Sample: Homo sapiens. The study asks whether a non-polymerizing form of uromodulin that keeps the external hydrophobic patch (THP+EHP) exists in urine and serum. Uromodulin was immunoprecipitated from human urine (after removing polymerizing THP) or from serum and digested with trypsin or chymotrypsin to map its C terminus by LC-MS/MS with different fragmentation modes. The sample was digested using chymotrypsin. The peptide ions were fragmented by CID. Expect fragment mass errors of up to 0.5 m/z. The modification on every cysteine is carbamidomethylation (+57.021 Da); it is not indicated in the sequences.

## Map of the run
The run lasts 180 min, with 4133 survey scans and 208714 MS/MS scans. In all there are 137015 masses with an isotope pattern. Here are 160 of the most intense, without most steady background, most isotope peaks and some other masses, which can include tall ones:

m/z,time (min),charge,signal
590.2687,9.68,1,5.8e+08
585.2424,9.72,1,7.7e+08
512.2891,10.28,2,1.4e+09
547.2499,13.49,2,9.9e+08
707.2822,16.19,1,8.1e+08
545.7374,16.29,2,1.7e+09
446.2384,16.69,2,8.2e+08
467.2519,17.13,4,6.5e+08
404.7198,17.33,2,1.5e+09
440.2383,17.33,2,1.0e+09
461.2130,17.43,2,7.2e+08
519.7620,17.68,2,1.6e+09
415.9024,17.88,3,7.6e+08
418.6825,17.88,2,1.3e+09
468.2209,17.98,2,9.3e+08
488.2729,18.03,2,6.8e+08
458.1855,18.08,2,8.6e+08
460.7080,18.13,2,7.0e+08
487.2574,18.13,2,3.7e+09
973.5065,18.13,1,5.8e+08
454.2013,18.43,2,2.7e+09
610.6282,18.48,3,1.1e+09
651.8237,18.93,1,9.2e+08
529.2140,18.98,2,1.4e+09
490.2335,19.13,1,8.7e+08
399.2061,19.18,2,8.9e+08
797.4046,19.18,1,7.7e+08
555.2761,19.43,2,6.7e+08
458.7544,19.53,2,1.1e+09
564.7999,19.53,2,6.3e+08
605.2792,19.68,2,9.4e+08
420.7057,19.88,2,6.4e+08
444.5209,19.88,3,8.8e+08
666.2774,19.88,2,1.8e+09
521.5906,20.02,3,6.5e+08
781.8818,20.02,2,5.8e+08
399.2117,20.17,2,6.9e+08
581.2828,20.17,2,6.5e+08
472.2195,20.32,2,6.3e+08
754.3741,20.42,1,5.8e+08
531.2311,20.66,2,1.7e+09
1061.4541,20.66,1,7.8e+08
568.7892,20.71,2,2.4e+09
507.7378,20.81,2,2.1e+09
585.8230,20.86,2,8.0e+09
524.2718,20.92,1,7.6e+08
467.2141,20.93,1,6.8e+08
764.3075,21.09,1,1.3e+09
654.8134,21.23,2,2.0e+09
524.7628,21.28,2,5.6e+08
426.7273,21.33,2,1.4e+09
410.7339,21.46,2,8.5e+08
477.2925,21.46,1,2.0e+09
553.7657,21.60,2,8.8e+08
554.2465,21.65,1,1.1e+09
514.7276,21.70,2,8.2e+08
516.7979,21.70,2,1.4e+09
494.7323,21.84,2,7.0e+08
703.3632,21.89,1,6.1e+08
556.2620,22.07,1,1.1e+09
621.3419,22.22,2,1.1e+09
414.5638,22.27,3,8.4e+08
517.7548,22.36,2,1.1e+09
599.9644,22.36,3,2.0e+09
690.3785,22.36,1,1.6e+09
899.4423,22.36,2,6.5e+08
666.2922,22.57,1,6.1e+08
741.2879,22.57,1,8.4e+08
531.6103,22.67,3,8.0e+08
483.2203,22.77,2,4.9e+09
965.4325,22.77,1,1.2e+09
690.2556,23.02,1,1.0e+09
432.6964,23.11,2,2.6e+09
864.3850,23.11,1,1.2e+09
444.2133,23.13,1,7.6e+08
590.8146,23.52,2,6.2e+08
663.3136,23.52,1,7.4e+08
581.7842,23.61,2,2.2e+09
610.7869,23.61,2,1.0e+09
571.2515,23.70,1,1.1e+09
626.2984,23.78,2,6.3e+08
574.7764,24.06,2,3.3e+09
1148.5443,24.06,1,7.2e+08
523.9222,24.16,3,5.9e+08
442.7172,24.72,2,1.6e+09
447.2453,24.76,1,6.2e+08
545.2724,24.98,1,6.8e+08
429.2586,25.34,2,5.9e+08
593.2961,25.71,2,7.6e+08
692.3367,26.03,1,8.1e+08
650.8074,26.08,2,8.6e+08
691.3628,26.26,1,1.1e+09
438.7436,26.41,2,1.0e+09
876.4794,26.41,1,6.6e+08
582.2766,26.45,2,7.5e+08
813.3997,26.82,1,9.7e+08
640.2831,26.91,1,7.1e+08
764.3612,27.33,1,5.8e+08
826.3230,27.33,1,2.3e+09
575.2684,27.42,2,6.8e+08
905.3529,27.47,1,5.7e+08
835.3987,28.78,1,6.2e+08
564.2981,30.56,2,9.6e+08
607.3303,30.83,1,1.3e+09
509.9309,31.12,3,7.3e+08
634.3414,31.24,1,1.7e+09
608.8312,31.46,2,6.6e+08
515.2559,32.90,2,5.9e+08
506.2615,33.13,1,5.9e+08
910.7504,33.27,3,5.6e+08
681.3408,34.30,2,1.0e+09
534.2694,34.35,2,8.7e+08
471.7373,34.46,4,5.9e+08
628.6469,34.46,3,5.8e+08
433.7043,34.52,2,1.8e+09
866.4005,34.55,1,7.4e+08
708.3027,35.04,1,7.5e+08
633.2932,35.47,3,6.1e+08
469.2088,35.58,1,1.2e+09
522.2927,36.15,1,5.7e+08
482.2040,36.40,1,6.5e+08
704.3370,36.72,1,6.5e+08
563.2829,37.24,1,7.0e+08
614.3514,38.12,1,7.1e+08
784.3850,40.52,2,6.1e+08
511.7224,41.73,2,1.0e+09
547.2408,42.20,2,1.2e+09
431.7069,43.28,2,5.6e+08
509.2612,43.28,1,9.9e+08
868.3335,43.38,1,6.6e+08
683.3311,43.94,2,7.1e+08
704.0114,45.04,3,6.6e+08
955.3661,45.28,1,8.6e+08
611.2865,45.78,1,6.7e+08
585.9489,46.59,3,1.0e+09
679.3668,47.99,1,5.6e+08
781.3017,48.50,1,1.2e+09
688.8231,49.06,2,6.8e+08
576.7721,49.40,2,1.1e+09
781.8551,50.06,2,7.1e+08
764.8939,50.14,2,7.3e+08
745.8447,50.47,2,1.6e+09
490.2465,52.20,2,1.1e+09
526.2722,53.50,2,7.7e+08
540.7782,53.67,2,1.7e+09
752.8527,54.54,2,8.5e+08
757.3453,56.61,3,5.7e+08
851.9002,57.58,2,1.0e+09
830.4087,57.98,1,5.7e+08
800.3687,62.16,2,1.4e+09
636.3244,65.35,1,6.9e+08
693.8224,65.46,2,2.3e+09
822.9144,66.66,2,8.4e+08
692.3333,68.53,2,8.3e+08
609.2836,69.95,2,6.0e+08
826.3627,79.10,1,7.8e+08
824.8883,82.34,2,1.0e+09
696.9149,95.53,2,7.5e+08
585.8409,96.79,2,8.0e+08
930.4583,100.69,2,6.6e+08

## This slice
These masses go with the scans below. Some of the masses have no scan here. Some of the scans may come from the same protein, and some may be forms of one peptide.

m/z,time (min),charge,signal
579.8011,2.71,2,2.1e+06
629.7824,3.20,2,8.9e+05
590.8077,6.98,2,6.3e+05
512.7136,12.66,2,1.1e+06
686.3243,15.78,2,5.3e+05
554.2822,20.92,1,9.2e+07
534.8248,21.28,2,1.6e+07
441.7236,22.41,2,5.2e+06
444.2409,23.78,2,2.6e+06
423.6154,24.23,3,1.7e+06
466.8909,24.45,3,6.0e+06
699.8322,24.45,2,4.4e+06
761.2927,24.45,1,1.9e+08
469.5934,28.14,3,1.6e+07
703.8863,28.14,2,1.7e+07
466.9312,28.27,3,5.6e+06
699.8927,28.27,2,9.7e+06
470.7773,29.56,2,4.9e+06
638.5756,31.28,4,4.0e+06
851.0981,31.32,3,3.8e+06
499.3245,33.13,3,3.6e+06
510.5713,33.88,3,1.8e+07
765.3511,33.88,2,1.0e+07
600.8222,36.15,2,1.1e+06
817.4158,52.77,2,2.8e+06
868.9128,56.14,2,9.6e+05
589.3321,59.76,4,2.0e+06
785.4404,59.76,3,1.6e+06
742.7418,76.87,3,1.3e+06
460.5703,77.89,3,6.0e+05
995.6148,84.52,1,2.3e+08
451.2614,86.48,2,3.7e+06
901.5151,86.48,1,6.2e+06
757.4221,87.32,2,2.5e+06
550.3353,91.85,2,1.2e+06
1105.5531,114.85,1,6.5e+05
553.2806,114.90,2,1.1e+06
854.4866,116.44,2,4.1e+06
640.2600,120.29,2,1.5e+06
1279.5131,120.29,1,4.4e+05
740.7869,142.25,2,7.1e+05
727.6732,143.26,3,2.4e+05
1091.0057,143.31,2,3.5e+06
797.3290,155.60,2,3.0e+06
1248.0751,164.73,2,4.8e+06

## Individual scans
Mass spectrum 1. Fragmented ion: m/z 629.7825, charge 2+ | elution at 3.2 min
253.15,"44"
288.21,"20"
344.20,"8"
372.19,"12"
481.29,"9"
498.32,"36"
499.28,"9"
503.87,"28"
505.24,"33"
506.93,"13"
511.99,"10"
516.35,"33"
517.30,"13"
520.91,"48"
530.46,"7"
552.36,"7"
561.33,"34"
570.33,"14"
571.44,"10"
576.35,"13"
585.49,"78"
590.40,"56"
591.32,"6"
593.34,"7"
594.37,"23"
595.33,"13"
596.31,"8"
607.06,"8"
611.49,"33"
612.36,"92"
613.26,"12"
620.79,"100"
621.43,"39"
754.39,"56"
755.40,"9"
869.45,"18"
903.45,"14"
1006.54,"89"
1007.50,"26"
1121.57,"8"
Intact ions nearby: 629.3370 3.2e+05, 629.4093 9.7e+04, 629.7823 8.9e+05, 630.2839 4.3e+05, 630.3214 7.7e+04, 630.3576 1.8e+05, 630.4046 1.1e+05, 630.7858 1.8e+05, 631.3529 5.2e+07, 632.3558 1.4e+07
Best candidate: HDHDERLHEA, probability 99%
Annotation:
253.15 b2
372.19 b3-H2O
503.87 y8^2+
505.24 b4
520.91 b8^2+
552.36 y9-H2O^2+
561.33 y9^2+
585.49 b9^2+
620.79 precursor-H2O^2+
754.39 y6
755.40 y6 M+1
869.45 y7
903.45 b7
1006.54 y8
1007.50 y8 M+1
1121.57 y9

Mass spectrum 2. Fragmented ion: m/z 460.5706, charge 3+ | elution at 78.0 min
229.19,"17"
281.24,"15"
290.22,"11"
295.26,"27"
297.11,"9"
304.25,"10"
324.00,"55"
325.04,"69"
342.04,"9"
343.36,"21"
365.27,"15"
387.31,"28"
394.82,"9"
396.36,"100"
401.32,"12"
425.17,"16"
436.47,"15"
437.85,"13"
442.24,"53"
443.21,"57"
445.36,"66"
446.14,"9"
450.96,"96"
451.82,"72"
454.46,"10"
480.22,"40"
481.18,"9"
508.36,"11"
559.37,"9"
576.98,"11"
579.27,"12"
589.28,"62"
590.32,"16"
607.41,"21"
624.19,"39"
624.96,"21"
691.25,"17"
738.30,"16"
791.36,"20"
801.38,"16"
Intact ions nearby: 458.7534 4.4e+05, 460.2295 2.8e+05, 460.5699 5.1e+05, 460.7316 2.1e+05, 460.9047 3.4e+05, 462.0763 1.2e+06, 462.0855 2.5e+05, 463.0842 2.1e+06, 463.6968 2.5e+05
Best candidate: DFRVAPDVDFKA, probability 99%
Annotation:
290.22 y5^2+
295.26 b5^2+
365.27 y3
387.31 y7-H2O^2+
396.36 y7^2+
401.32 b7^2+
450.96 b8^2+
480.22 y4
508.36 b9^2+
559.37 y10^2+
579.27 y5
589.28 b5
590.32 b5 M+1
791.36 y7
801.38 b7

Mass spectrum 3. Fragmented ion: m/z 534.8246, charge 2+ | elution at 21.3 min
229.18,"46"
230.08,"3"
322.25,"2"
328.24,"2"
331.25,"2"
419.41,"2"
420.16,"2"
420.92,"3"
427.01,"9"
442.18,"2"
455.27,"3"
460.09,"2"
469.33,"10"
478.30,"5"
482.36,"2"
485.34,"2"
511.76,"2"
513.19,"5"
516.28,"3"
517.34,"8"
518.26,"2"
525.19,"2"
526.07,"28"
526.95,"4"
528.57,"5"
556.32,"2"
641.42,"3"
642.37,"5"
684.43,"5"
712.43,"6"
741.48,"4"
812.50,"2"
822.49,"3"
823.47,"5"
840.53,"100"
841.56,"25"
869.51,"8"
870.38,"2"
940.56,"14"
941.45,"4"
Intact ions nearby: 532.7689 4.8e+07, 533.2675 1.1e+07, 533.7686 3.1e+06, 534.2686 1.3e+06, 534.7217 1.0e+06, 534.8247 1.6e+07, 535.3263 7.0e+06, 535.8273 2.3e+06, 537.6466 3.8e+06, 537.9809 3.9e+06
Best candidate: KAGAVEKGVPL, probability 99%
Annotation:
229.18 y2 or a3
469.33 b10^2+
526.07 precursor-H2O^2+
556.32 b6
642.37 y6
684.43 b7
822.49 b9-H2O
823.47 b9-NH3
840.53 b9
841.56 b9 M+1
869.51 y9
870.38 y9 M+1
940.56 y10
941.45 y10 M+1

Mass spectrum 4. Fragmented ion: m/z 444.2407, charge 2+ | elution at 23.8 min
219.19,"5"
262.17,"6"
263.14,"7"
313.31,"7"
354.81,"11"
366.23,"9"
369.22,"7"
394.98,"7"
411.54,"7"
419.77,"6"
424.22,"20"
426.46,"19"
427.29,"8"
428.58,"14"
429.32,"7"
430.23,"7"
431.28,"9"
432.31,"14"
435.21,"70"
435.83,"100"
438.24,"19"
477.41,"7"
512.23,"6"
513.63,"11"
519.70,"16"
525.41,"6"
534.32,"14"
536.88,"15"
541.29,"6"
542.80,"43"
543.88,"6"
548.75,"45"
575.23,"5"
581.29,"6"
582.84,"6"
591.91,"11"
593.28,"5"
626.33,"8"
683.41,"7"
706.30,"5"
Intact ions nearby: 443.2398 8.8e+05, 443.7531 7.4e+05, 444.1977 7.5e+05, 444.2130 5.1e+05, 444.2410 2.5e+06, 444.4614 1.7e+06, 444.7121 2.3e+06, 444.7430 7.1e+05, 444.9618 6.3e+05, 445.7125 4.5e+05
Best candidate: KLAQANGW, probability 55% / another sequence or form, probability 45%
Annotation:
262.17 y2
313.31 b3
424.22 b4-NH3
435.21 precursor-H2O^2+
512.23 b5
575.23 y5
626.33 b6
683.41 b7

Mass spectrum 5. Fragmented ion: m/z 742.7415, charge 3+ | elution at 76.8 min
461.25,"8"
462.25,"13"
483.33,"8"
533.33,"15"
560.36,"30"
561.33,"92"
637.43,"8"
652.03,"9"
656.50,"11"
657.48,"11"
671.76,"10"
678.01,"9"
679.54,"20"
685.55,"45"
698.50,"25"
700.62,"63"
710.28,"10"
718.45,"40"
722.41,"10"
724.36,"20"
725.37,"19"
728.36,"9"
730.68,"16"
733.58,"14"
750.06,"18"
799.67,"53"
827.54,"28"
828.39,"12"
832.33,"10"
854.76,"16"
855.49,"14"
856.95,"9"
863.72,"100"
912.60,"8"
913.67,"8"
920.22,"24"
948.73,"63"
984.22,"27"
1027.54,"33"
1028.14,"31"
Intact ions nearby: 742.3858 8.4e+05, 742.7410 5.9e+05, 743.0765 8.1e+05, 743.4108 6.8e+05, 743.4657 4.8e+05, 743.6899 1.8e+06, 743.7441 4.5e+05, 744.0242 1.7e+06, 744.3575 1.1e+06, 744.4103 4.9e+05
Best candidate: TASAGIQVVGDDLTVTNPKRIA, probability 90%
Annotation:
483.33 b6-H2O
685.55 y20^3+
698.50 y6
700.62 y13^2+
728.36 b8
750.06 y14^2+
799.67 y7 or y15^2+
827.54 b9
828.39 b9 M+1
863.72 y16^2+
920.22 y17^2+
948.73 y18^2+
984.22 y19^2+
1027.54 y20^2+

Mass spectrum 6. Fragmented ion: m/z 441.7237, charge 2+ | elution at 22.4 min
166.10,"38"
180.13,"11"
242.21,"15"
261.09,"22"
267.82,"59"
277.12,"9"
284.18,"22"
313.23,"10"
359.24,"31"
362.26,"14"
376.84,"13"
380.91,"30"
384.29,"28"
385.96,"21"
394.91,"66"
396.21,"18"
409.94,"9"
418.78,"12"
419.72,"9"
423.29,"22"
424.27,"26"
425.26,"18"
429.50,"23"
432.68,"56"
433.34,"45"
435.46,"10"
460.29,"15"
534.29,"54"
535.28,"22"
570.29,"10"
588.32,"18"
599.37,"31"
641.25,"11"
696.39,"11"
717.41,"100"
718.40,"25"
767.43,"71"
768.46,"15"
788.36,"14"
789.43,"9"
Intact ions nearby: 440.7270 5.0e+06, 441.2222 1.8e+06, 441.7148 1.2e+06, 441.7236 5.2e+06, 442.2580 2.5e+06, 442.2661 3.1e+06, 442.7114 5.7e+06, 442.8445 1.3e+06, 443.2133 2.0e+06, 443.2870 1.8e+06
Best candidate: KLAM(+15.99)QEF, probability 98%
Annotation:
166.10 y1
242.21 b2
277.12 y2-H2O
313.23 b3
359.24 b6^2+
423.29 y3
432.68 precursor-H2O^2+
460.29 b4
570.29 y4
588.32 b5
641.25 y5
717.41 b6
718.40 b6 M+1

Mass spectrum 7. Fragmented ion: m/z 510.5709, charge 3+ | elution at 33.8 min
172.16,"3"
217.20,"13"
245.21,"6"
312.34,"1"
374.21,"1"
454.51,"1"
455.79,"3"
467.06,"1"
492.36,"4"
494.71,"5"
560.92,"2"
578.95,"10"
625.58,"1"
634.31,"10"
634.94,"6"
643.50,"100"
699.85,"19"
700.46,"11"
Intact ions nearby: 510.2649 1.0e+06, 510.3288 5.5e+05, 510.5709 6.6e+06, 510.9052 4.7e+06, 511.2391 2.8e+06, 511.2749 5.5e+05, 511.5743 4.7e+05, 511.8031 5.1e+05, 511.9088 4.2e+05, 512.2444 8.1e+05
Best candidate: MIEMDGTENKSKF, probability 90%
Annotation:
217.20 a2
245.21 b2
374.21 b3
492.36 y4-NH3
578.95 y10^2+
634.31 y11-H2O^2+
643.50 y11^2+
699.85 y12^2+

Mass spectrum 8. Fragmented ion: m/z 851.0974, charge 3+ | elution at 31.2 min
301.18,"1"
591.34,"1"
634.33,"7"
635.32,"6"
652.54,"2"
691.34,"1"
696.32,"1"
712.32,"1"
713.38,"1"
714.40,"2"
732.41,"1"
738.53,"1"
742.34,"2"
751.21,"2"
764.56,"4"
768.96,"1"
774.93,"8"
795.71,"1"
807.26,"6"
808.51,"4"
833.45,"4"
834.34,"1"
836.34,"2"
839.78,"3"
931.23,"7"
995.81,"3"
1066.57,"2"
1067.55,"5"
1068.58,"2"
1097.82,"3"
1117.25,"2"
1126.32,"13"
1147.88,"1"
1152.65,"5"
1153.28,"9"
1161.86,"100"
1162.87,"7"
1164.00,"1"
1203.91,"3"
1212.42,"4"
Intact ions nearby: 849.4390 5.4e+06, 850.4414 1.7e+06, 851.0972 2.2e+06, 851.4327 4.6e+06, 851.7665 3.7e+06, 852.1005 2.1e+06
Best candidate: KNVIKEKYGKDATNVGDEGGFAPN, probability 90%
Annotation:
652.54 b11^2+
807.26 b23^3+
808.51 y23^3+
931.23 b17^2+
995.81 b18^2+
1126.32 b21^2+
1152.65 b22-H2O^2+
1161.86 b22^2+
1212.42 y23^2+

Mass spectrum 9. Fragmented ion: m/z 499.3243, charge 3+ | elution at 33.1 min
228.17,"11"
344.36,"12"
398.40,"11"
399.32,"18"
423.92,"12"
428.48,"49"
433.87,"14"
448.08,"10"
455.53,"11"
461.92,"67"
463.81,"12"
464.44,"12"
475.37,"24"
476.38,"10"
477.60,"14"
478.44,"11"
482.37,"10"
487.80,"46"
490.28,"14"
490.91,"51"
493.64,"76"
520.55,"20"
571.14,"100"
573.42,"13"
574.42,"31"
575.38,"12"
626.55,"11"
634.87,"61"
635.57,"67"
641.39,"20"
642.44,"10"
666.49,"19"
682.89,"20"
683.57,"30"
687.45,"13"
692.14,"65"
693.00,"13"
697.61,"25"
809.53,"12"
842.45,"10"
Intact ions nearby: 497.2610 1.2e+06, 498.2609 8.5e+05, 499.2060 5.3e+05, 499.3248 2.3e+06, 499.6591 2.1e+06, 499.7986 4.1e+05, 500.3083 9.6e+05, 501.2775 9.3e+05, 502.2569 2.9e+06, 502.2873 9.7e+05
Best candidate: INKTIAPALVSKKL, probability 99%
Annotation:
228.17 b2
344.36 y6^2+
423.92 y12^3+
428.48 y8^2+
461.92 b9^2+ or y13^3+
463.81 y9^2+
475.37 y4
476.38 y4 M+1
493.64 precursor-H2O^3+
520.55 y10^2+
571.14 y11^2+
574.42 y5
575.38 y5 M+1
634.87 y12^2+
641.39 b6
642.44 b6 M+1
682.89 b13^2+ or y13-H2O^2+
687.45 y6
692.14 y13^2+
809.53 b8

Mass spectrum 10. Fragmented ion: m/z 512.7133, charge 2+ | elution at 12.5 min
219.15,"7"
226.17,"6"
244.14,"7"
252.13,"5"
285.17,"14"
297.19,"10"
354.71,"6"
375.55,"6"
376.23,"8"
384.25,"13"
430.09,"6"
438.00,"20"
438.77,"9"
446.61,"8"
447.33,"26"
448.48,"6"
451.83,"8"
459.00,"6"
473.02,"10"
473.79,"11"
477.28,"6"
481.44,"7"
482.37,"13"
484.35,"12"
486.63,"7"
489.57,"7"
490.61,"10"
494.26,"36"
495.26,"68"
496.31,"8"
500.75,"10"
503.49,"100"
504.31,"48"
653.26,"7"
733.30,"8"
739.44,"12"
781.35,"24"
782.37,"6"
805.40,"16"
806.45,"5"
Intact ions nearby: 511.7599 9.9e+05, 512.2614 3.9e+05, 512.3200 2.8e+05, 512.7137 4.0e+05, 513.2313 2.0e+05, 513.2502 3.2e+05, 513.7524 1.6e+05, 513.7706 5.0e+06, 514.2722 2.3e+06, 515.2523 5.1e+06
Best candidate: NEKSCNCL, probability 99%
Annotation:
226.17 b2-H2O
244.14 b2
503.49 precursor-H2O^2+
653.26 y5
733.30 b6
781.35 y6
782.37 y6 M+1

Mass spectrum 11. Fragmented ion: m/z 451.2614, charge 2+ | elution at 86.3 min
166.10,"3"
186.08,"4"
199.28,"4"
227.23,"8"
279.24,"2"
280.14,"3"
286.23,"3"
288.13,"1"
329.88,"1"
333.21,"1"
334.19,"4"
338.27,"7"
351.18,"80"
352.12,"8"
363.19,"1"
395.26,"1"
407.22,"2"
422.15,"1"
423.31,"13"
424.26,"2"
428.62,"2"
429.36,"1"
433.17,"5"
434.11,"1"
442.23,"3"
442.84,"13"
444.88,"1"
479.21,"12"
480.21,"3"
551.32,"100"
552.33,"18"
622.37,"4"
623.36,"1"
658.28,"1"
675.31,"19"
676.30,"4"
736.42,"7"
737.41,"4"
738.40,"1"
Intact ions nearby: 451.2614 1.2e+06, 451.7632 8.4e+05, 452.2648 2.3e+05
Best candidate: ILPVGAANF, probability 99%
Annotation:
166.10 y1
199.28 a2
227.23 b2
280.14 y2
334.19 y3-NH3
351.18 y3
352.12 y3 M+1
423.31 b4
424.26 b4 M+1
442.23 precursor-H2O^2+
479.21 y5
551.32 b6
552.33 b6 M+1
622.37 b7
623.36 b7 M+1
675.31 y7
676.30 y7 M+1
736.42 b8
737.41 b8 M+1

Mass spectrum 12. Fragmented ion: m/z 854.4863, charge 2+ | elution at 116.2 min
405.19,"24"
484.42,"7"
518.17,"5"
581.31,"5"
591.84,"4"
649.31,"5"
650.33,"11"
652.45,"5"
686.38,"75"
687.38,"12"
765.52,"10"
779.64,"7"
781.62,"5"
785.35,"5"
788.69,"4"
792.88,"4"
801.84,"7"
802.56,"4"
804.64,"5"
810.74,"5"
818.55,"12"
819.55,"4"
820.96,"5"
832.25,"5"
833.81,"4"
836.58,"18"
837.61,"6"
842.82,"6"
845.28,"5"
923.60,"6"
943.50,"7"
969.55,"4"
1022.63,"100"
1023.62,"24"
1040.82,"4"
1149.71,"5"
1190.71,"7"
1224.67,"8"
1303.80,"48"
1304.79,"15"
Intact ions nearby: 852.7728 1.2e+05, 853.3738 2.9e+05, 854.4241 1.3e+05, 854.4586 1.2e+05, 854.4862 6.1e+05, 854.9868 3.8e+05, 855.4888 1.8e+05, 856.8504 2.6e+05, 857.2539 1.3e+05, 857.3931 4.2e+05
Best candidate: TRLLPALASVPALPSDS, probability 99%
Annotation:
405.19 y4
484.42 b4
518.17 y5
581.31 b5
652.45 b6
686.38 y7
687.38 y7 M+1
765.52 b7
785.35 y8
818.55 b8-H2O
836.58 b8
837.61 b8 M+1
923.60 b9
943.50 y10
1022.63 b10
1023.62 b10 M+1
1190.71 b12
1224.67 y13
1303.80 b13
1304.79 b13 M+1

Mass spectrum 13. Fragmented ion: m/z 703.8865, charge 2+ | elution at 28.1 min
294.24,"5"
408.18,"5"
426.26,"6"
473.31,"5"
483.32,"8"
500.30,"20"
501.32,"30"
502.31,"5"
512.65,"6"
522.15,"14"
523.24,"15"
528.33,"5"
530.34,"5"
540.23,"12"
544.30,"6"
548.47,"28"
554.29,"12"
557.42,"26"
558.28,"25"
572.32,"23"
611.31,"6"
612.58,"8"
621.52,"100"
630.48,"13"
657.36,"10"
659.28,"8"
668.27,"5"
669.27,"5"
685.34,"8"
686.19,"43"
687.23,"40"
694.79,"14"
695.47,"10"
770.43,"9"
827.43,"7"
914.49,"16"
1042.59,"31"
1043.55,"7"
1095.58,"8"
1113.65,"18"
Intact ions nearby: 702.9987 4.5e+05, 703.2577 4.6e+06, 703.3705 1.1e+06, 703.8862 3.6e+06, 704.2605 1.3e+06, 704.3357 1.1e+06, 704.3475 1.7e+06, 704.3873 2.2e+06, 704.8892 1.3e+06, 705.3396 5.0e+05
Best candidate: RIEEELGSKAKF, probability 99%
Annotation:
294.24 y2
500.30 a4
528.33 b4
557.42 b10^2+
621.52 b11^2+
657.36 b5
694.79 precursor-H2O^2+
770.43 b6
827.43 b7
914.49 b8
1042.59 b9
1043.55 b9 M+1
1095.58 b10-H2O
1113.65 b10

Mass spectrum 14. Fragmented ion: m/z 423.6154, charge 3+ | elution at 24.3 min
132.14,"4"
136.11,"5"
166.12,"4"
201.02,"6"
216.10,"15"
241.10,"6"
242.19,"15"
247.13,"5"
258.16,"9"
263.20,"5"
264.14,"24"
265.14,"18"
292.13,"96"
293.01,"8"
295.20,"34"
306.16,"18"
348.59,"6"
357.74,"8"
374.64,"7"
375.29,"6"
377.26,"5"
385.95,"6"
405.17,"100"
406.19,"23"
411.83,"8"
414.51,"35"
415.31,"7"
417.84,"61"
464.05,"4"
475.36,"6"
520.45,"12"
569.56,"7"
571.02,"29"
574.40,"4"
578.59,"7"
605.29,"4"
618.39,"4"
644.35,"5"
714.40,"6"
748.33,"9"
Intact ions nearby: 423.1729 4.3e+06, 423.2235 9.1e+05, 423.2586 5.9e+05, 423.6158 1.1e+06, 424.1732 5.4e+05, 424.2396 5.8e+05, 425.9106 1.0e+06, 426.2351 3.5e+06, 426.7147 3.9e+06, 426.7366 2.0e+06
Against scan 9, this peptide measures about 227.13 Da lighter. Shared peaks include that scan's y4, y5, y9^2+, y10^2+ and y11^2+. Shifted by that mass: that scan's b6 to 414.51 (b4 here).
Best candidate: KTIAPALVSKKL, probability 99%
Annotation:
132.14 y1
242.19 y2-H2O
292.13 b6^2+
414.51 b4
415.31 b4 M+1
417.84 precursor-H2O^3+
464.05 y9^2+
475.36 y4
520.45 y10^2+
569.56 b11^2+
571.02 y11^2+
574.40 y5

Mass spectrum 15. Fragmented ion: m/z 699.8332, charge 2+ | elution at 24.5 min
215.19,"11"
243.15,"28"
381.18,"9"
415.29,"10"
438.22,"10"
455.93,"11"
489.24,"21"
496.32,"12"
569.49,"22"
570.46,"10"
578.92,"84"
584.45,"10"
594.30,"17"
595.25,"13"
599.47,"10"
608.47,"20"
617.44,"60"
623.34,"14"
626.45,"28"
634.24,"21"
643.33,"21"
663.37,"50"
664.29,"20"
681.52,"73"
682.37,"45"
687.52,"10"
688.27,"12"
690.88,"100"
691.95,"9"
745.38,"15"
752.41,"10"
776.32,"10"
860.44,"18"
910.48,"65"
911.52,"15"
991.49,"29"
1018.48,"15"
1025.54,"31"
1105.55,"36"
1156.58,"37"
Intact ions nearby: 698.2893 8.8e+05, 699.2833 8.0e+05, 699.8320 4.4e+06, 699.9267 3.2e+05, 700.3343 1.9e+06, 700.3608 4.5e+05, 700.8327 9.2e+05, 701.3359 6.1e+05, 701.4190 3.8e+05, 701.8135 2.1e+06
Against scan 7, this peptide measures about 131.04 Da lighter. Recurring here: that scan's y10^2+ and y11^2+. Shifted by that mass: scan 7's b3 to 243.15 (b2 here).
Best candidate: IEMDGTENKSKF, probability 99%
Annotation:
215.19 a2
243.15 b2
381.18 y3
455.93 y8^2+
489.24 b4
578.92 y10^2+
617.44 b11^2+
623.34 y5
643.33 y11^2+
690.88 precursor-H2O^2+
752.41 y6
776.32 b7
910.48 y8
911.52 y8 M+1
1018.48 b9
1025.54 y9
1105.55 b10
1156.58 y10

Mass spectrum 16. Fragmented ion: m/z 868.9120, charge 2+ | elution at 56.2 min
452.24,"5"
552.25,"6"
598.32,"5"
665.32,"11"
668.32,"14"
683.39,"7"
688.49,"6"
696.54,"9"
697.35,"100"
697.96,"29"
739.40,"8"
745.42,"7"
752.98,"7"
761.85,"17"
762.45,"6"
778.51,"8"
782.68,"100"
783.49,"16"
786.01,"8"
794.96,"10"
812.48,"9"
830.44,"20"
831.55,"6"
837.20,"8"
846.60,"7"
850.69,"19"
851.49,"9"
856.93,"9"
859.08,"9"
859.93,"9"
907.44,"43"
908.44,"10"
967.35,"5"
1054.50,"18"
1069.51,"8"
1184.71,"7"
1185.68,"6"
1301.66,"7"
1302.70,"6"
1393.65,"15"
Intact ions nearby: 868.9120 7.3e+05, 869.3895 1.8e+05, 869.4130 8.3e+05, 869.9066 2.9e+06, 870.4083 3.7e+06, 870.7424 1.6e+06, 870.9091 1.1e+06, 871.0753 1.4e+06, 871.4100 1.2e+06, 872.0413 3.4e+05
Best candidate: TLEPEIM(+15.99)PAATDNRY, probability 99%
Annotation:
452.24 y3
552.25 b5-H2O
665.32 b6-H2O
668.32 y5
683.39 b6
688.49 y12-H2O^2+
697.35 y12^2+
739.40 y6
752.98 y13-H2O^2+
761.85 y13^2+
778.51 b14^2+
812.48 b7-H2O
830.44 b7
831.55 b7 M+1
907.44 y8
908.44 y8 M+1
1054.50 y9
1069.51 b10
1393.65 y12

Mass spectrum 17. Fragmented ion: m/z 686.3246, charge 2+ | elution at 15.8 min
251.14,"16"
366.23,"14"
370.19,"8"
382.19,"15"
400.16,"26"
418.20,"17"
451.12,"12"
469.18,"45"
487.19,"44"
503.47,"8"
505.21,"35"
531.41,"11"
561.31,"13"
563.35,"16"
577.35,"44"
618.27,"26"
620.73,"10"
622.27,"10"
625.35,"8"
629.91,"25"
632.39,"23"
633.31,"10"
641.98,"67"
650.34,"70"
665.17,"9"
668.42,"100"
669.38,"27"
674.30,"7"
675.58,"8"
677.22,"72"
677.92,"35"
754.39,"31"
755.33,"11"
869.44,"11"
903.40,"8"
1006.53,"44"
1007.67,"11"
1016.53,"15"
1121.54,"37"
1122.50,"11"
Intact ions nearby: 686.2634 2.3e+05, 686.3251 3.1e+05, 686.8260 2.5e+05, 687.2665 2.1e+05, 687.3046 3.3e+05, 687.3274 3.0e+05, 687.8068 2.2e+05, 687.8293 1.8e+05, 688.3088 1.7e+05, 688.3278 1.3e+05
Relative to scan 1, the neutral mass is about 113.08 Da heavier. Recurring here: that scan's y6, y7, y8, y9 and y9^2+. Moved by the same mass, divided by the ion's charge: scan 1's b2 to 366.23 (b3 here), b4 to 618.27 (b5 here), b7 to 1016.53 (b8 here), b8^2+ to 577.35 (b9^2+ here), b9^2+ to 641.98 (b10^2+ here).
Best candidate: LHDHDERLHEA, probability 99%
Annotation:
251.14 b2
366.23 b3
469.18 y4
561.31 y9^2+
577.35 b9^2+
618.27 b5
625.35 y5
629.91 y10^2+
641.98 b10^2+
677.22 precursor-H2O^2+
754.39 y6
755.33 y6 M+1
869.44 y7
903.40 b7
1006.53 y8
1007.67 y8 M+1
1016.53 b8
1121.54 y9
1122.50 y9 M+1

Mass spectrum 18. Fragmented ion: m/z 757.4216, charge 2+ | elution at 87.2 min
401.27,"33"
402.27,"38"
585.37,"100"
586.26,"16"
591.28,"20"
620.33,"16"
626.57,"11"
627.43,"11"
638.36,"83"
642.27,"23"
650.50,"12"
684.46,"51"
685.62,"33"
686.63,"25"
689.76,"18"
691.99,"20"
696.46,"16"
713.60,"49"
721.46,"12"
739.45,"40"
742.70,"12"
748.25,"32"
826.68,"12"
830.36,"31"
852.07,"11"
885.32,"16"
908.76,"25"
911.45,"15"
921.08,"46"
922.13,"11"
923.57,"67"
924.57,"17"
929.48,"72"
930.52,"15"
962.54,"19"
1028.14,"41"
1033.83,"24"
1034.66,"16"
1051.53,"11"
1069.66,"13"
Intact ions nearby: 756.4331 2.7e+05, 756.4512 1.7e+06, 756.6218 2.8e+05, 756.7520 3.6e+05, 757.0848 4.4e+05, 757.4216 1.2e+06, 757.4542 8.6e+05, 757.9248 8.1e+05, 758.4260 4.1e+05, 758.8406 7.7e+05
Best candidate: VFTDQPAAVPRVTL, probability 90%
Annotation:
585.37 y5
586.26 y5 M+1
591.28 b5
684.46 y6
691.99 b13^2+
748.25 precursor-H2O^2+
830.36 b8
911.45 b9-H2O
923.57 y9
924.57 y9 M+1
929.48 b9
930.52 b9 M+1
1051.53 y10

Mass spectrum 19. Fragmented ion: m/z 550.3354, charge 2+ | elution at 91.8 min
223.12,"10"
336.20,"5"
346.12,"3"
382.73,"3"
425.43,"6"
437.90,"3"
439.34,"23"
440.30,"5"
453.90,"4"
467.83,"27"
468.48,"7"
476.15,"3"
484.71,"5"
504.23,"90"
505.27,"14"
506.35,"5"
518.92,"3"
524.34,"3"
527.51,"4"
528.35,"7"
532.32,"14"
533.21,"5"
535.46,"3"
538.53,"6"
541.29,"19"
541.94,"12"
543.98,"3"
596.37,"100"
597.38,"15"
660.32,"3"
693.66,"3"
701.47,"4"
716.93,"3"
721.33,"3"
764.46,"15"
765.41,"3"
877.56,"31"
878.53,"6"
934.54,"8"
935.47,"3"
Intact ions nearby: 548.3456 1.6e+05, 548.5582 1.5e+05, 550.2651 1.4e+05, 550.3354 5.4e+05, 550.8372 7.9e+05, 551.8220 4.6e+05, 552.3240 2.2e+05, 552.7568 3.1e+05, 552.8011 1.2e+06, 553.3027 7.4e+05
Best candidate: IRAVGVPALGF, probability 99%
Annotation:
223.12 y2
336.20 y3
439.34 b9^2+
440.30 b4
467.83 b10^2+
504.23 y5
505.27 y5 M+1
541.29 precursor-H2O^2+
596.37 b6
597.38 b6 M+1
660.32 y7
764.46 b8
765.41 b8 M+1
877.56 b9
878.53 b9 M+1
934.54 b10
935.47 b10 M+1

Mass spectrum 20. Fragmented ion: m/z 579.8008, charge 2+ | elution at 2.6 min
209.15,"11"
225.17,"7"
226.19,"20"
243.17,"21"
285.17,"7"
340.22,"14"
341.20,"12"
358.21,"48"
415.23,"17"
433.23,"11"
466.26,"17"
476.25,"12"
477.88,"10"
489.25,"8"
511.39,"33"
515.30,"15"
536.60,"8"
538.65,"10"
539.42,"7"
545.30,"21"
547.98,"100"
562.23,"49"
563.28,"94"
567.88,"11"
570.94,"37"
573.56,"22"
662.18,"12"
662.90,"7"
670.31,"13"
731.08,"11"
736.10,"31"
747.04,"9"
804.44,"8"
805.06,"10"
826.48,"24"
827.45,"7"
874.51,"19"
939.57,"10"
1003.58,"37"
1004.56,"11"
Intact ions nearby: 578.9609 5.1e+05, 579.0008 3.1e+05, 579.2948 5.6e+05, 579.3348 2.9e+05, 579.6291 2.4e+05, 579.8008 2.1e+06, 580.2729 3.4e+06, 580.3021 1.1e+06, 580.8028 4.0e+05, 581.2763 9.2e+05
Best candidate: M(+15.99)GKGVSKAVEH, probability 90%
Annotation:
285.17 y2
477.88 y9^2+
489.25 b5
570.94 precursor-H2O^2+
670.31 y6
826.48 y8
827.45 y8 M+1
874.51 b9
1003.58 b10
1004.56 b10 M+1

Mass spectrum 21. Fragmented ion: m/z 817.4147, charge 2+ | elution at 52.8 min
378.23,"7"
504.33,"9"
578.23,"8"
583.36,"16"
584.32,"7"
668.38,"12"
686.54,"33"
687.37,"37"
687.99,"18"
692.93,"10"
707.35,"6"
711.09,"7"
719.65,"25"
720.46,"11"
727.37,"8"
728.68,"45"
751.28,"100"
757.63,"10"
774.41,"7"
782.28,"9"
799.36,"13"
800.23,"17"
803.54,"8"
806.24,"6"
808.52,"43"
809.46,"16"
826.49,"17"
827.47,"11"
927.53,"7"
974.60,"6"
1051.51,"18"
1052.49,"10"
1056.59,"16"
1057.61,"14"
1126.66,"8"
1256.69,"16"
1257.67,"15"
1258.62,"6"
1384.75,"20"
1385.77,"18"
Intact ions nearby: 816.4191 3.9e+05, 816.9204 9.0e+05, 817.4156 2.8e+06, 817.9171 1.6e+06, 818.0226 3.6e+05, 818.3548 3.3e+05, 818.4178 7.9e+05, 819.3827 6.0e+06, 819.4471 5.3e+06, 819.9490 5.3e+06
Best candidate: KVNQIGSVTESLQAC, probability 85% / KVNQIGSVTESIQAC, probability 15%
I/L variants: identical fragment masses.
Annotation for the leading candidate:
378.23 y3
578.23 y5
583.36 b5
584.32 b5 M+1
692.93 b13^2+
707.35 y6
727.37 b7
728.68 b14^2+
808.52 precursor-H2O^2+
826.49 b8
827.47 b8 M+1
927.53 b9
1051.51 y10
1052.49 y10 M+1
1056.59 b10
1126.66 b11-NH3
1256.69 b12
1257.67 b12 M+1
1384.75 b13
1385.77 b13 M+1

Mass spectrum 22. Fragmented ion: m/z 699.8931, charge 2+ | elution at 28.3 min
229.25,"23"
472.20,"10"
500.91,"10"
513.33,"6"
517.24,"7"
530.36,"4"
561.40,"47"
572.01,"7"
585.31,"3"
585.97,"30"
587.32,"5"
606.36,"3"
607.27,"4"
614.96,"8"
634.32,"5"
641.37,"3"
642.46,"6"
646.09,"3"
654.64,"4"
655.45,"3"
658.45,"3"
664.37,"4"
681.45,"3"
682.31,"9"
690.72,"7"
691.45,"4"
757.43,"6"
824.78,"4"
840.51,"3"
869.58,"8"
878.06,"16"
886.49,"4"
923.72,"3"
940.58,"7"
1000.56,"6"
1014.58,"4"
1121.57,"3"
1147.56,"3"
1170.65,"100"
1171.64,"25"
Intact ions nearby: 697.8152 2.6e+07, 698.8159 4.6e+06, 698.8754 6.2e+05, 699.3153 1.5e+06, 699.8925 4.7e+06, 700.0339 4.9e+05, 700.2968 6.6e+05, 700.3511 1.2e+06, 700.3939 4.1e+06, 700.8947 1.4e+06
Compared with scan 3, the neutral mass is about 330.14 Da heavier. Recurring here: scan 3's y6, y9 and y10. Moved by the same mass: that scan's b6 to 886.49 (b9 here), b7 to 1014.58 (b10 here), b9 to 1170.65 (b12 here).
Best candidate: AVCKAGAVEKGVPL, probability 99%
Annotation:
229.25 y2
530.36 b5
585.97 b12^2+
587.32 b6
614.96 y12^2+
641.37 b7-NH3
642.46 y6
658.45 b7
664.37 y13^2+
757.43 b8
869.58 y9
886.49 b9
940.58 y10
1014.58 b10
1170.65 b12
1171.64 b12 M+1

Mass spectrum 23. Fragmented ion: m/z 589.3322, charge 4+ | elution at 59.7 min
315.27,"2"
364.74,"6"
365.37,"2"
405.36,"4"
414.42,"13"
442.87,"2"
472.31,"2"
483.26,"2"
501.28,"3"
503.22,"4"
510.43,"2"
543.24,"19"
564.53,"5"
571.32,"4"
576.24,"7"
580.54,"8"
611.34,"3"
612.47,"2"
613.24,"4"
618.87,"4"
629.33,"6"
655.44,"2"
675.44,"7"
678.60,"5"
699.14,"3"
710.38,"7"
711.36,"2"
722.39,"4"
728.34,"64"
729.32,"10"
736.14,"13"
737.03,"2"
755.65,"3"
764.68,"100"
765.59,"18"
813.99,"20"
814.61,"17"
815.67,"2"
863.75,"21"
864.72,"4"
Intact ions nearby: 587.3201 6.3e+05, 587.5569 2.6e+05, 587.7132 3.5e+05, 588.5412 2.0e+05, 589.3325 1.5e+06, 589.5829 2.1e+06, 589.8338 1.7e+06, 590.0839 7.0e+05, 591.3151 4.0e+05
Best candidate: TASAGIQVVGDDLTVTNPKRIAK, probability 99%
Annotation:
414.42 y11^3+ or b9^2+
483.26 b6-H2O
501.28 b6
543.24 y15^3+
611.34 b7-H2O
629.33 b7
678.60 y12^2+
710.38 b8-H2O
728.34 b8 or y21^3+
736.14 y13^2+
764.68 y14^2+
813.99 y15^2+
863.75 y16^2+

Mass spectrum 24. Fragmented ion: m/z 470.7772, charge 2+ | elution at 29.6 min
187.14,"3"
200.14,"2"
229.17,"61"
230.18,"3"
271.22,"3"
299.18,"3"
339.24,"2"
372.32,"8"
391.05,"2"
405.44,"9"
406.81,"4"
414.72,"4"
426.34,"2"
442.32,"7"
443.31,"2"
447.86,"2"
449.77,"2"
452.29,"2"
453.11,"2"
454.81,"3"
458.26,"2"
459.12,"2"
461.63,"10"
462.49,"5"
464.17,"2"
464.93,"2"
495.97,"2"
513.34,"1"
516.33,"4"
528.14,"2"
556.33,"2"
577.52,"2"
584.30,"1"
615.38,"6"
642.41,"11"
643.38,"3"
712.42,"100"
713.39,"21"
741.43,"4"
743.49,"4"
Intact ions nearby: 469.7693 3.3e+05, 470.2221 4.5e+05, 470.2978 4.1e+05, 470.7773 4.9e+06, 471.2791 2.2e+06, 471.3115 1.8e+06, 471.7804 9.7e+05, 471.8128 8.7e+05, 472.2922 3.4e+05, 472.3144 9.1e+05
Relative to scan 3, the neutral mass is about 128.09 Da lighter. Recurring here: that scan's y6. Shifted by that mass, divided by the ion's charge: scan 3's b7 to 556.33 (b6 here), b9 to 712.42 (b8 here), b10^2+ to 405.44 (b9^2+ here), y9 to 741.43 (y7 here).
Best candidate: AGAVEKGVPL, probability 99%
Annotation:
200.14 b3
229.17 y2
271.22 a4
299.18 b4
405.44 b9^2+
406.81 y8^2+
461.63 precursor-H2O^2+
556.33 b6
642.41 y6
643.38 y6 M+1
712.42 b8
713.39 b8 M+1
741.43 y7

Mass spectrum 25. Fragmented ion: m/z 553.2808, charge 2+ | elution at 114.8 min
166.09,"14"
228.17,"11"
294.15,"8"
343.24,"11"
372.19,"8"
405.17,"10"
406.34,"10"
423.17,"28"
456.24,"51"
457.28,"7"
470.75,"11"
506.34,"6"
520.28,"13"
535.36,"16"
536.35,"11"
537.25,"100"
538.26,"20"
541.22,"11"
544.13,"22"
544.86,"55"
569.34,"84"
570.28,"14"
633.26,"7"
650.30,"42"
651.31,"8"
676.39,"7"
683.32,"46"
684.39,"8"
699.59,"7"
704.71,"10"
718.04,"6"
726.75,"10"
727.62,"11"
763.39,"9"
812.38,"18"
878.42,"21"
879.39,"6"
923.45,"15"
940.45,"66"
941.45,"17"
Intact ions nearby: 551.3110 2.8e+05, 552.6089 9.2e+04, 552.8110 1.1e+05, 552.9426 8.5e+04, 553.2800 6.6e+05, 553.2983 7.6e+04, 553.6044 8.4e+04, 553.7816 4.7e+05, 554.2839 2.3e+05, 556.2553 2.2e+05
Best candidate: NIDILNEQF, probability 99%
Annotation:
166.09 y1
228.17 b2
294.15 y2
343.24 b3
405.17 y3-H2O
423.17 y3
456.24 b4
457.28 b4 M+1
520.28 y4-NH3
537.25 y4
538.26 y4 M+1
544.13 precursor-H2O^2+
569.34 b5
570.28 b5 M+1
633.26 y5-NH3
650.30 y5
651.31 y5 M+1
683.32 b6
684.39 b6 M+1
763.39 y6
812.38 b7
878.42 y7
879.39 y7 M+1
923.45 b8-NH3
940.45 b8
941.45 b8 M+1

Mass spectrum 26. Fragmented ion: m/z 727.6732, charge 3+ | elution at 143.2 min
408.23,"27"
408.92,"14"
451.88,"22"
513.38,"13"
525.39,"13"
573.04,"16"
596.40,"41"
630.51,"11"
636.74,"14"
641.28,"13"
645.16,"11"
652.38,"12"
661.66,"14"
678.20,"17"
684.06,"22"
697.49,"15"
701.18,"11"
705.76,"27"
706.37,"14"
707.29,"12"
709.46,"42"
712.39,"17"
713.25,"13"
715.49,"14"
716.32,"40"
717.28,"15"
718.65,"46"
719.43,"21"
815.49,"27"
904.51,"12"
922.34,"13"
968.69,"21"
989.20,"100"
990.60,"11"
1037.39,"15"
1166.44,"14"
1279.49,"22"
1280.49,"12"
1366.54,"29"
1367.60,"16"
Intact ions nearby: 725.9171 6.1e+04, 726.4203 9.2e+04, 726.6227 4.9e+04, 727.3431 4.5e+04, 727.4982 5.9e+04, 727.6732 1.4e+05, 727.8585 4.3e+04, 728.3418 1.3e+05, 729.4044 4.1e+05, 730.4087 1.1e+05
Best candidate: IKDYPVVSIEDPFDQDDW, probability 90%
Annotation:
408.23 b7^2+
451.88 b8^2+
573.04 b10^2+
630.51 b11^2+
678.20 y5
716.32 b6
717.28 b6 M+1
815.49 b7
922.34 y7
989.20 b17^2+
1037.39 y8
1166.44 y9
1279.49 y10
1280.49 y10 M+1
1366.54 y11
1367.60 y11 M+1

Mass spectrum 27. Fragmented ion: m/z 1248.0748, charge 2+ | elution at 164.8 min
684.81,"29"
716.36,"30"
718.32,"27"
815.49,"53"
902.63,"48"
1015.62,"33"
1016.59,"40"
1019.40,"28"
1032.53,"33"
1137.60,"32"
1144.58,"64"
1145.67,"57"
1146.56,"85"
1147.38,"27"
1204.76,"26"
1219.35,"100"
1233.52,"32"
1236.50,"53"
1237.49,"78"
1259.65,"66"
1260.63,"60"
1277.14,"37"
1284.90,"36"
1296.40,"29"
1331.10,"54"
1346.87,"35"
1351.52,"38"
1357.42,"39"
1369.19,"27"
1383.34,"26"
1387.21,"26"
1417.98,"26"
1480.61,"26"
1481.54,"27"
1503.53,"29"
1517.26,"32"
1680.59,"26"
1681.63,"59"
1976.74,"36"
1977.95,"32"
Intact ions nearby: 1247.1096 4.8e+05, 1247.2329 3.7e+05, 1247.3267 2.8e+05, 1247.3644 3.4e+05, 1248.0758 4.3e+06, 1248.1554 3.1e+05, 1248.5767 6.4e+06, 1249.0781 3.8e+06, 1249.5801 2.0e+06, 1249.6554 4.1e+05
Relative to scan 26, the neutral mass is about 314.14 Da heavier. Recurring here: scan 26's b6 and b7. Moved by the same mass: scan 26's y7 to 1236.50 (y10 here), y8 to 1351.52 (y11 here), y9 to 1480.61 (y12 here), y11 to 1680.59 (y14 here).
Best candidate: IKDYPVVSIEDPFDQDDWGAW, probability 90%
Annotation:
716.36 b6
815.49 b7
902.63 b8
1015.62 b9
1144.58 b10
1145.67 b10 M+1
1236.50 y10
1259.65 b11
1260.63 b11 M+1
1351.52 y11
1480.61 y12
1481.54 y12 M+1
1680.59 y14

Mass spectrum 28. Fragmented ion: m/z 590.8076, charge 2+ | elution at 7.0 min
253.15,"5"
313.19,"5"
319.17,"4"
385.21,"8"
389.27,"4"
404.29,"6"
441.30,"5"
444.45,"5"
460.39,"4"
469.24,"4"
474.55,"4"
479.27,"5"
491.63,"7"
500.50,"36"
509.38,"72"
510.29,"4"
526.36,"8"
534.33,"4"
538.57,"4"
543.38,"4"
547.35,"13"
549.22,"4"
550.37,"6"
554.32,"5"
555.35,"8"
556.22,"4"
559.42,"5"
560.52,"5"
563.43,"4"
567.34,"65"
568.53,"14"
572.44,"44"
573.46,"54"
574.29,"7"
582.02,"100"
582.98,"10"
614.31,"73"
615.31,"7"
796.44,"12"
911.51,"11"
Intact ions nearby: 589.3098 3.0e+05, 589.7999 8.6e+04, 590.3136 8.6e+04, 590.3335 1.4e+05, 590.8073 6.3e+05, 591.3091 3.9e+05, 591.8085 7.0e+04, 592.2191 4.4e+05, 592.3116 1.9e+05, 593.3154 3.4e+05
Best candidate: LRDNDKTRY, probability 99%
Annotation:
253.15 b2-NH3
385.21 b3
500.50 b8^2+
534.33 y8^2+
550.37 y4-NH3
567.34 y4
568.53 y4 M+1
582.02 precursor-H2O^2+
614.31 b5
615.31 b5 M+1
796.44 y6
911.51 y7

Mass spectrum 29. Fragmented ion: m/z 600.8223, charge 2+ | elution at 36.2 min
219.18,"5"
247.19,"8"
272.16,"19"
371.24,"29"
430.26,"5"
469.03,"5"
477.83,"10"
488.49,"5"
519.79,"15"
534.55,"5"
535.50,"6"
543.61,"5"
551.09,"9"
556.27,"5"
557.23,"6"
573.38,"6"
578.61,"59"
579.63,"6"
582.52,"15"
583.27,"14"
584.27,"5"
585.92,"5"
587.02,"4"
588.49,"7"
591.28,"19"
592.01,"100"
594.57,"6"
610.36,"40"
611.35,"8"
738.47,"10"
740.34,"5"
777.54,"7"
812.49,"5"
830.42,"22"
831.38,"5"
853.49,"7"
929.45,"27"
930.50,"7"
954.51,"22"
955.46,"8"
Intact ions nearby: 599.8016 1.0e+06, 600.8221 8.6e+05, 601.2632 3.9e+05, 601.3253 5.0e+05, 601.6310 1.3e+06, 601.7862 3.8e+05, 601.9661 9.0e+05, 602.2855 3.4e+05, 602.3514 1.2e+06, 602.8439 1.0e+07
Against scan 18, this peptide measures about 313.20 Da lighter. Shared peaks include scan 18's b5, b8 and b9. Shifted by that mass: scan 18's y5 to 272.16 (y2 here), y6 to 371.24 (y3 here), y9 to 610.36 (y6 here), y10 to 738.47 (y7 here).
Best candidate: VFTDQPAAVPR, probability 99%
Annotation:
219.18 a2
247.19 b2
272.16 y2
371.24 y3
477.83 y9^2+
573.38 b5-H2O
591.28 b5
592.01 precursor-H2O^2+
610.36 y6
611.35 y6 M+1
738.47 y7
812.49 b8-H2O
830.42 b8
831.38 b8 M+1
853.49 y8
929.45 b9
930.50 b9 M+1
954.51 y9
955.46 y9 M+1

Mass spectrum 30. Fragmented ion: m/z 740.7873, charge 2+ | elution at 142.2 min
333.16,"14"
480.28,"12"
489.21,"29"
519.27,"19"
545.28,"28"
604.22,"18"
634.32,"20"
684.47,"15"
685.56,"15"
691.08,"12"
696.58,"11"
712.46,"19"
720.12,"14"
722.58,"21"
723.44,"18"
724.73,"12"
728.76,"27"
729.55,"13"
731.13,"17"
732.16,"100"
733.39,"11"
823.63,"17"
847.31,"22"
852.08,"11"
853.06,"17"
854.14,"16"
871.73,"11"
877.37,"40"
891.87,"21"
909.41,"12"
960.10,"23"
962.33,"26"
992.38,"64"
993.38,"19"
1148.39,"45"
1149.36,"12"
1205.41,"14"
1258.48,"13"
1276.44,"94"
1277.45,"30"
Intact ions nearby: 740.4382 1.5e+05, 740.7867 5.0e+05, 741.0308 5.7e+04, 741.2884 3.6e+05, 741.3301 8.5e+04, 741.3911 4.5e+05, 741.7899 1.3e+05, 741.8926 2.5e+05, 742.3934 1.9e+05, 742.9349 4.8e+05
Best candidate: EDPFDQDDWGAW, probability 99%
Annotation:
333.16 y3
489.21 b4
519.27 y4
604.22 b5
634.32 y5
847.31 b7
877.37 y7
962.33 b8
992.38 y8
993.38 y8 M+1
1148.39 b9
1149.36 b9 M+1
1205.41 b10
1258.48 b11-H2O
1276.44 b11
1277.45 b11 M+1

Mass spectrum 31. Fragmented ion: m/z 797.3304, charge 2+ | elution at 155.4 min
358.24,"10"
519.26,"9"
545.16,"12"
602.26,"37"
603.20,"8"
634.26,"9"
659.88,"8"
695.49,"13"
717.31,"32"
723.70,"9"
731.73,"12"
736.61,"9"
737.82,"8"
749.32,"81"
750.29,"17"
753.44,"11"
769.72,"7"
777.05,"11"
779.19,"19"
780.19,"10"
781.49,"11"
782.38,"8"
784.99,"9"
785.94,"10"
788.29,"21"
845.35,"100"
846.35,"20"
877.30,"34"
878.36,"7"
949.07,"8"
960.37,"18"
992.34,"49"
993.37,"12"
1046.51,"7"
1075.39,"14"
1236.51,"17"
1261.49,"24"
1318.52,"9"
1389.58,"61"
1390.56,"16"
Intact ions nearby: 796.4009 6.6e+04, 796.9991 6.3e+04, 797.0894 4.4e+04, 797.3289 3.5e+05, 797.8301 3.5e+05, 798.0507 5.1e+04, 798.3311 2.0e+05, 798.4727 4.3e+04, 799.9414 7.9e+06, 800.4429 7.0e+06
Against scan 30, this peptide measures about 113.09 Da heavier. Recurring here: scan 30's y4, y5, y7 and y8. Shifted by that mass: that scan's b4 to 602.26 (b5 here), b5 to 717.31 (b6 here), b7 to 960.37 (b8 here), b8 to 1075.39 (b9 here), b9 to 1261.49 (b10 here).
Best candidate: IEDPFDQDDWGAW, probability 99%
Annotation:
358.24 b3
519.26 y4
602.26 b5
603.20 b5 M+1
634.26 y5
717.31 b6
749.32 y6
750.29 y6 M+1
788.29 precursor-H2O^2+
845.35 b7
846.35 b7 M+1
877.30 y7
878.36 y7 M+1
960.37 b8
992.34 y8
993.37 y8 M+1
1075.39 b9
1236.51 y10
1261.49 b10
1318.52 b11
1389.58 b12
1390.56 b12 M+1

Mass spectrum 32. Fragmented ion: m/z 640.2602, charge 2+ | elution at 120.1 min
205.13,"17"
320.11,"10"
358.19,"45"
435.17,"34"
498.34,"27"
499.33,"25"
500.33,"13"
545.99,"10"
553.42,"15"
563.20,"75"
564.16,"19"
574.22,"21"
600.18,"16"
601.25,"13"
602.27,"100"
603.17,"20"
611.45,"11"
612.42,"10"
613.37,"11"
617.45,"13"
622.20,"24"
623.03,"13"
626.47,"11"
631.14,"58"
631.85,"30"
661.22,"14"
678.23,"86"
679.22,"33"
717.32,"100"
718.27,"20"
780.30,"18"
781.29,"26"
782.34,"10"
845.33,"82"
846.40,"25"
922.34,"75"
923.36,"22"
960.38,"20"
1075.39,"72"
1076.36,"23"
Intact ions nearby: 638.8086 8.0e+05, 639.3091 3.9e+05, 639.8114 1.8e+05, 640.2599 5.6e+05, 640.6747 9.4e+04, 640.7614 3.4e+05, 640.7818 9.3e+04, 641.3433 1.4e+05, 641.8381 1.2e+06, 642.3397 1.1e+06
Against scan 31, the neutral mass is about 314.14 Da lighter. Shared peaks include scan 31's b3, b5, b6, b7, b8 and b9. Shifted by that mass: that scan's y4 to 205.13 (y1 here), y5 to 320.11 (y2 here), y6 to 435.17 (y3 here), y7 to 563.20 (y4 here), y8 to 678.23 (y5 here).
Best candidate: IEDPFDQDDW, probability 99%
Annotation:
205.13 y1
320.11 y2
358.19 b3
435.17 y3
563.20 y4
564.16 y4 M+1
602.27 b5
603.17 b5 M+1
631.14 precursor-H2O^2+
661.22 y5-NH3
678.23 y5
679.22 y5 M+1
717.32 b6
718.27 b6 M+1
845.33 b7
846.40 b7 M+1
922.34 y7
923.36 y7 M+1
960.38 b8
1075.39 b9
1076.36 b9 M+1

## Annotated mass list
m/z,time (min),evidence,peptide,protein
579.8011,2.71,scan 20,M(+15.99)GKGVSKAVEH,ENO1
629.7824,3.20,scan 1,HDHDERLHEA,ACY1
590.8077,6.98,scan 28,LRDNDKTRY,ENO1
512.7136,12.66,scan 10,NEKSCNCL,ENO1
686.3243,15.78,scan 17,LHDHDERLHEA,ACY1
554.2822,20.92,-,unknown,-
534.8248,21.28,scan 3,KAGAVEKGVPL,ENO1
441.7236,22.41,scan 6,KLAM(+15.99)QEF,ENO1 (or a close relative)
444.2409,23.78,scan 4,KLAQANGW (uncertain),"ENO1, if the peptide is right"
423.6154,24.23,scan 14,KTIAPALVSKKL,ENO1
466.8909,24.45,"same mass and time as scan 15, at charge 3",IEMDGTENKSKF,ENO1
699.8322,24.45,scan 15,IEMDGTENKSKF,ENO1
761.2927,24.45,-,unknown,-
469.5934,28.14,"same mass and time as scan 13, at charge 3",RIEEELGSKAKF,ENO1
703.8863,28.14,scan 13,RIEEELGSKAKF,ENO1
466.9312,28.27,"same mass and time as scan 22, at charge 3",AVCKAGAVEKGVPL,ENO1
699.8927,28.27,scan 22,AVCKAGAVEKGVPL,ENO1
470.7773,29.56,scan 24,AGAVEKGVPL,ENO1
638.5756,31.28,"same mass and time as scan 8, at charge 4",KNVIKEKYGKDATNVGDEGGFAPN,ENO1
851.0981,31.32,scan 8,KNVIKEKYGKDATNVGDEGGFAPN,ENO1
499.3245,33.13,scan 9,INKTIAPALVSKKL,ENO1
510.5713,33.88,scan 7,MIEMDGTENKSKF,ENO1
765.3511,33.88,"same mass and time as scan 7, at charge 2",MIEMDGTENKSKF,ENO1
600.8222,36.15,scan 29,VFTDQPAAVPR,ABO
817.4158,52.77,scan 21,KVNQIGSVTESLQAC,ENO1 (or a close relative)
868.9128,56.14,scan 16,TLEPEIM(+15.99)PAATDNRY,ACY1
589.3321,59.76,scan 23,TASAGIQVVGDDLTVTNPKRIAK,ENO1
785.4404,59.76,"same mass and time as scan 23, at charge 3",TASAGIQVVGDDLTVTNPKRIAK,ENO1
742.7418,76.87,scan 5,TASAGIQVVGDDLTVTNPKRIA,ENO1
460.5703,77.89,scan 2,DFRVAPDVDFKA,ACY1
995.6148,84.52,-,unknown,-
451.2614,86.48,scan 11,ILPVGAANF,ENO1
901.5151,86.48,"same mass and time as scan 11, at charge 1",ILPVGAANF,ENO1
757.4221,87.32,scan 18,VFTDQPAAVPRVTL,ABO
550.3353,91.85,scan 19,IRAVGVPALGF,ACY1
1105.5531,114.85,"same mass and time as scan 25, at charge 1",NIDILNEQF,ABO
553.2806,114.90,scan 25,NIDILNEQF,ABO
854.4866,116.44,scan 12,TRLLPALASVPALPSDS,ACY1
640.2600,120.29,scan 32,IEDPFDQDDW,ENO1 (or a close relative)
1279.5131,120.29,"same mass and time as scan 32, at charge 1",IEDPFDQDDW,ENO1 (or a close relative)
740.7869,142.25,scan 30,EDPFDQDDWGAW,ENO1
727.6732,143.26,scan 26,IKDYPVVSIEDPFDQDDW,ENO1
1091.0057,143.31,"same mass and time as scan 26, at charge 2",IKDYPVVSIEDPFDQDDW,ENO1
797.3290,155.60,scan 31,IEDPFDQDDWGAW,ENO1
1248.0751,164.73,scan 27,IKDYPVVSIEDPFDQDDWGAW,ENO1

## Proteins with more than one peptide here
- Scans 1, 2, 12, 16, 17 and 19: 6 peptides of Aminoacylase-1 (ACY1, Q03154). These scans cover residues 274-285, 337-362, 372-382 and 392-408 of its 408 residues.
- Scans 3, 5, 6, 7, 8, 9, 10, 11, 13, 14, 15, 20, 21, 22, 23, 24, 26, 27, 28, 30, 31 and 32: 22 peptides of Alpha-enolase (ENO1, P06733). These scans cover residues 49-82, 94-106, 117-130, 162-168, 170-178, 193-216, 284-304, 308-330, 333-340, 343-357 and 412-423 of its 434 residues. 3 of the peptides could also come from a close relative. Scan 4 may belong here too.
- Scans 18, 25 and 29: 3 peptides of Histo-blood group ABO system transferase (ABO, P16442). These scans cover residues 101-109 and 151-164 of its 354 residues.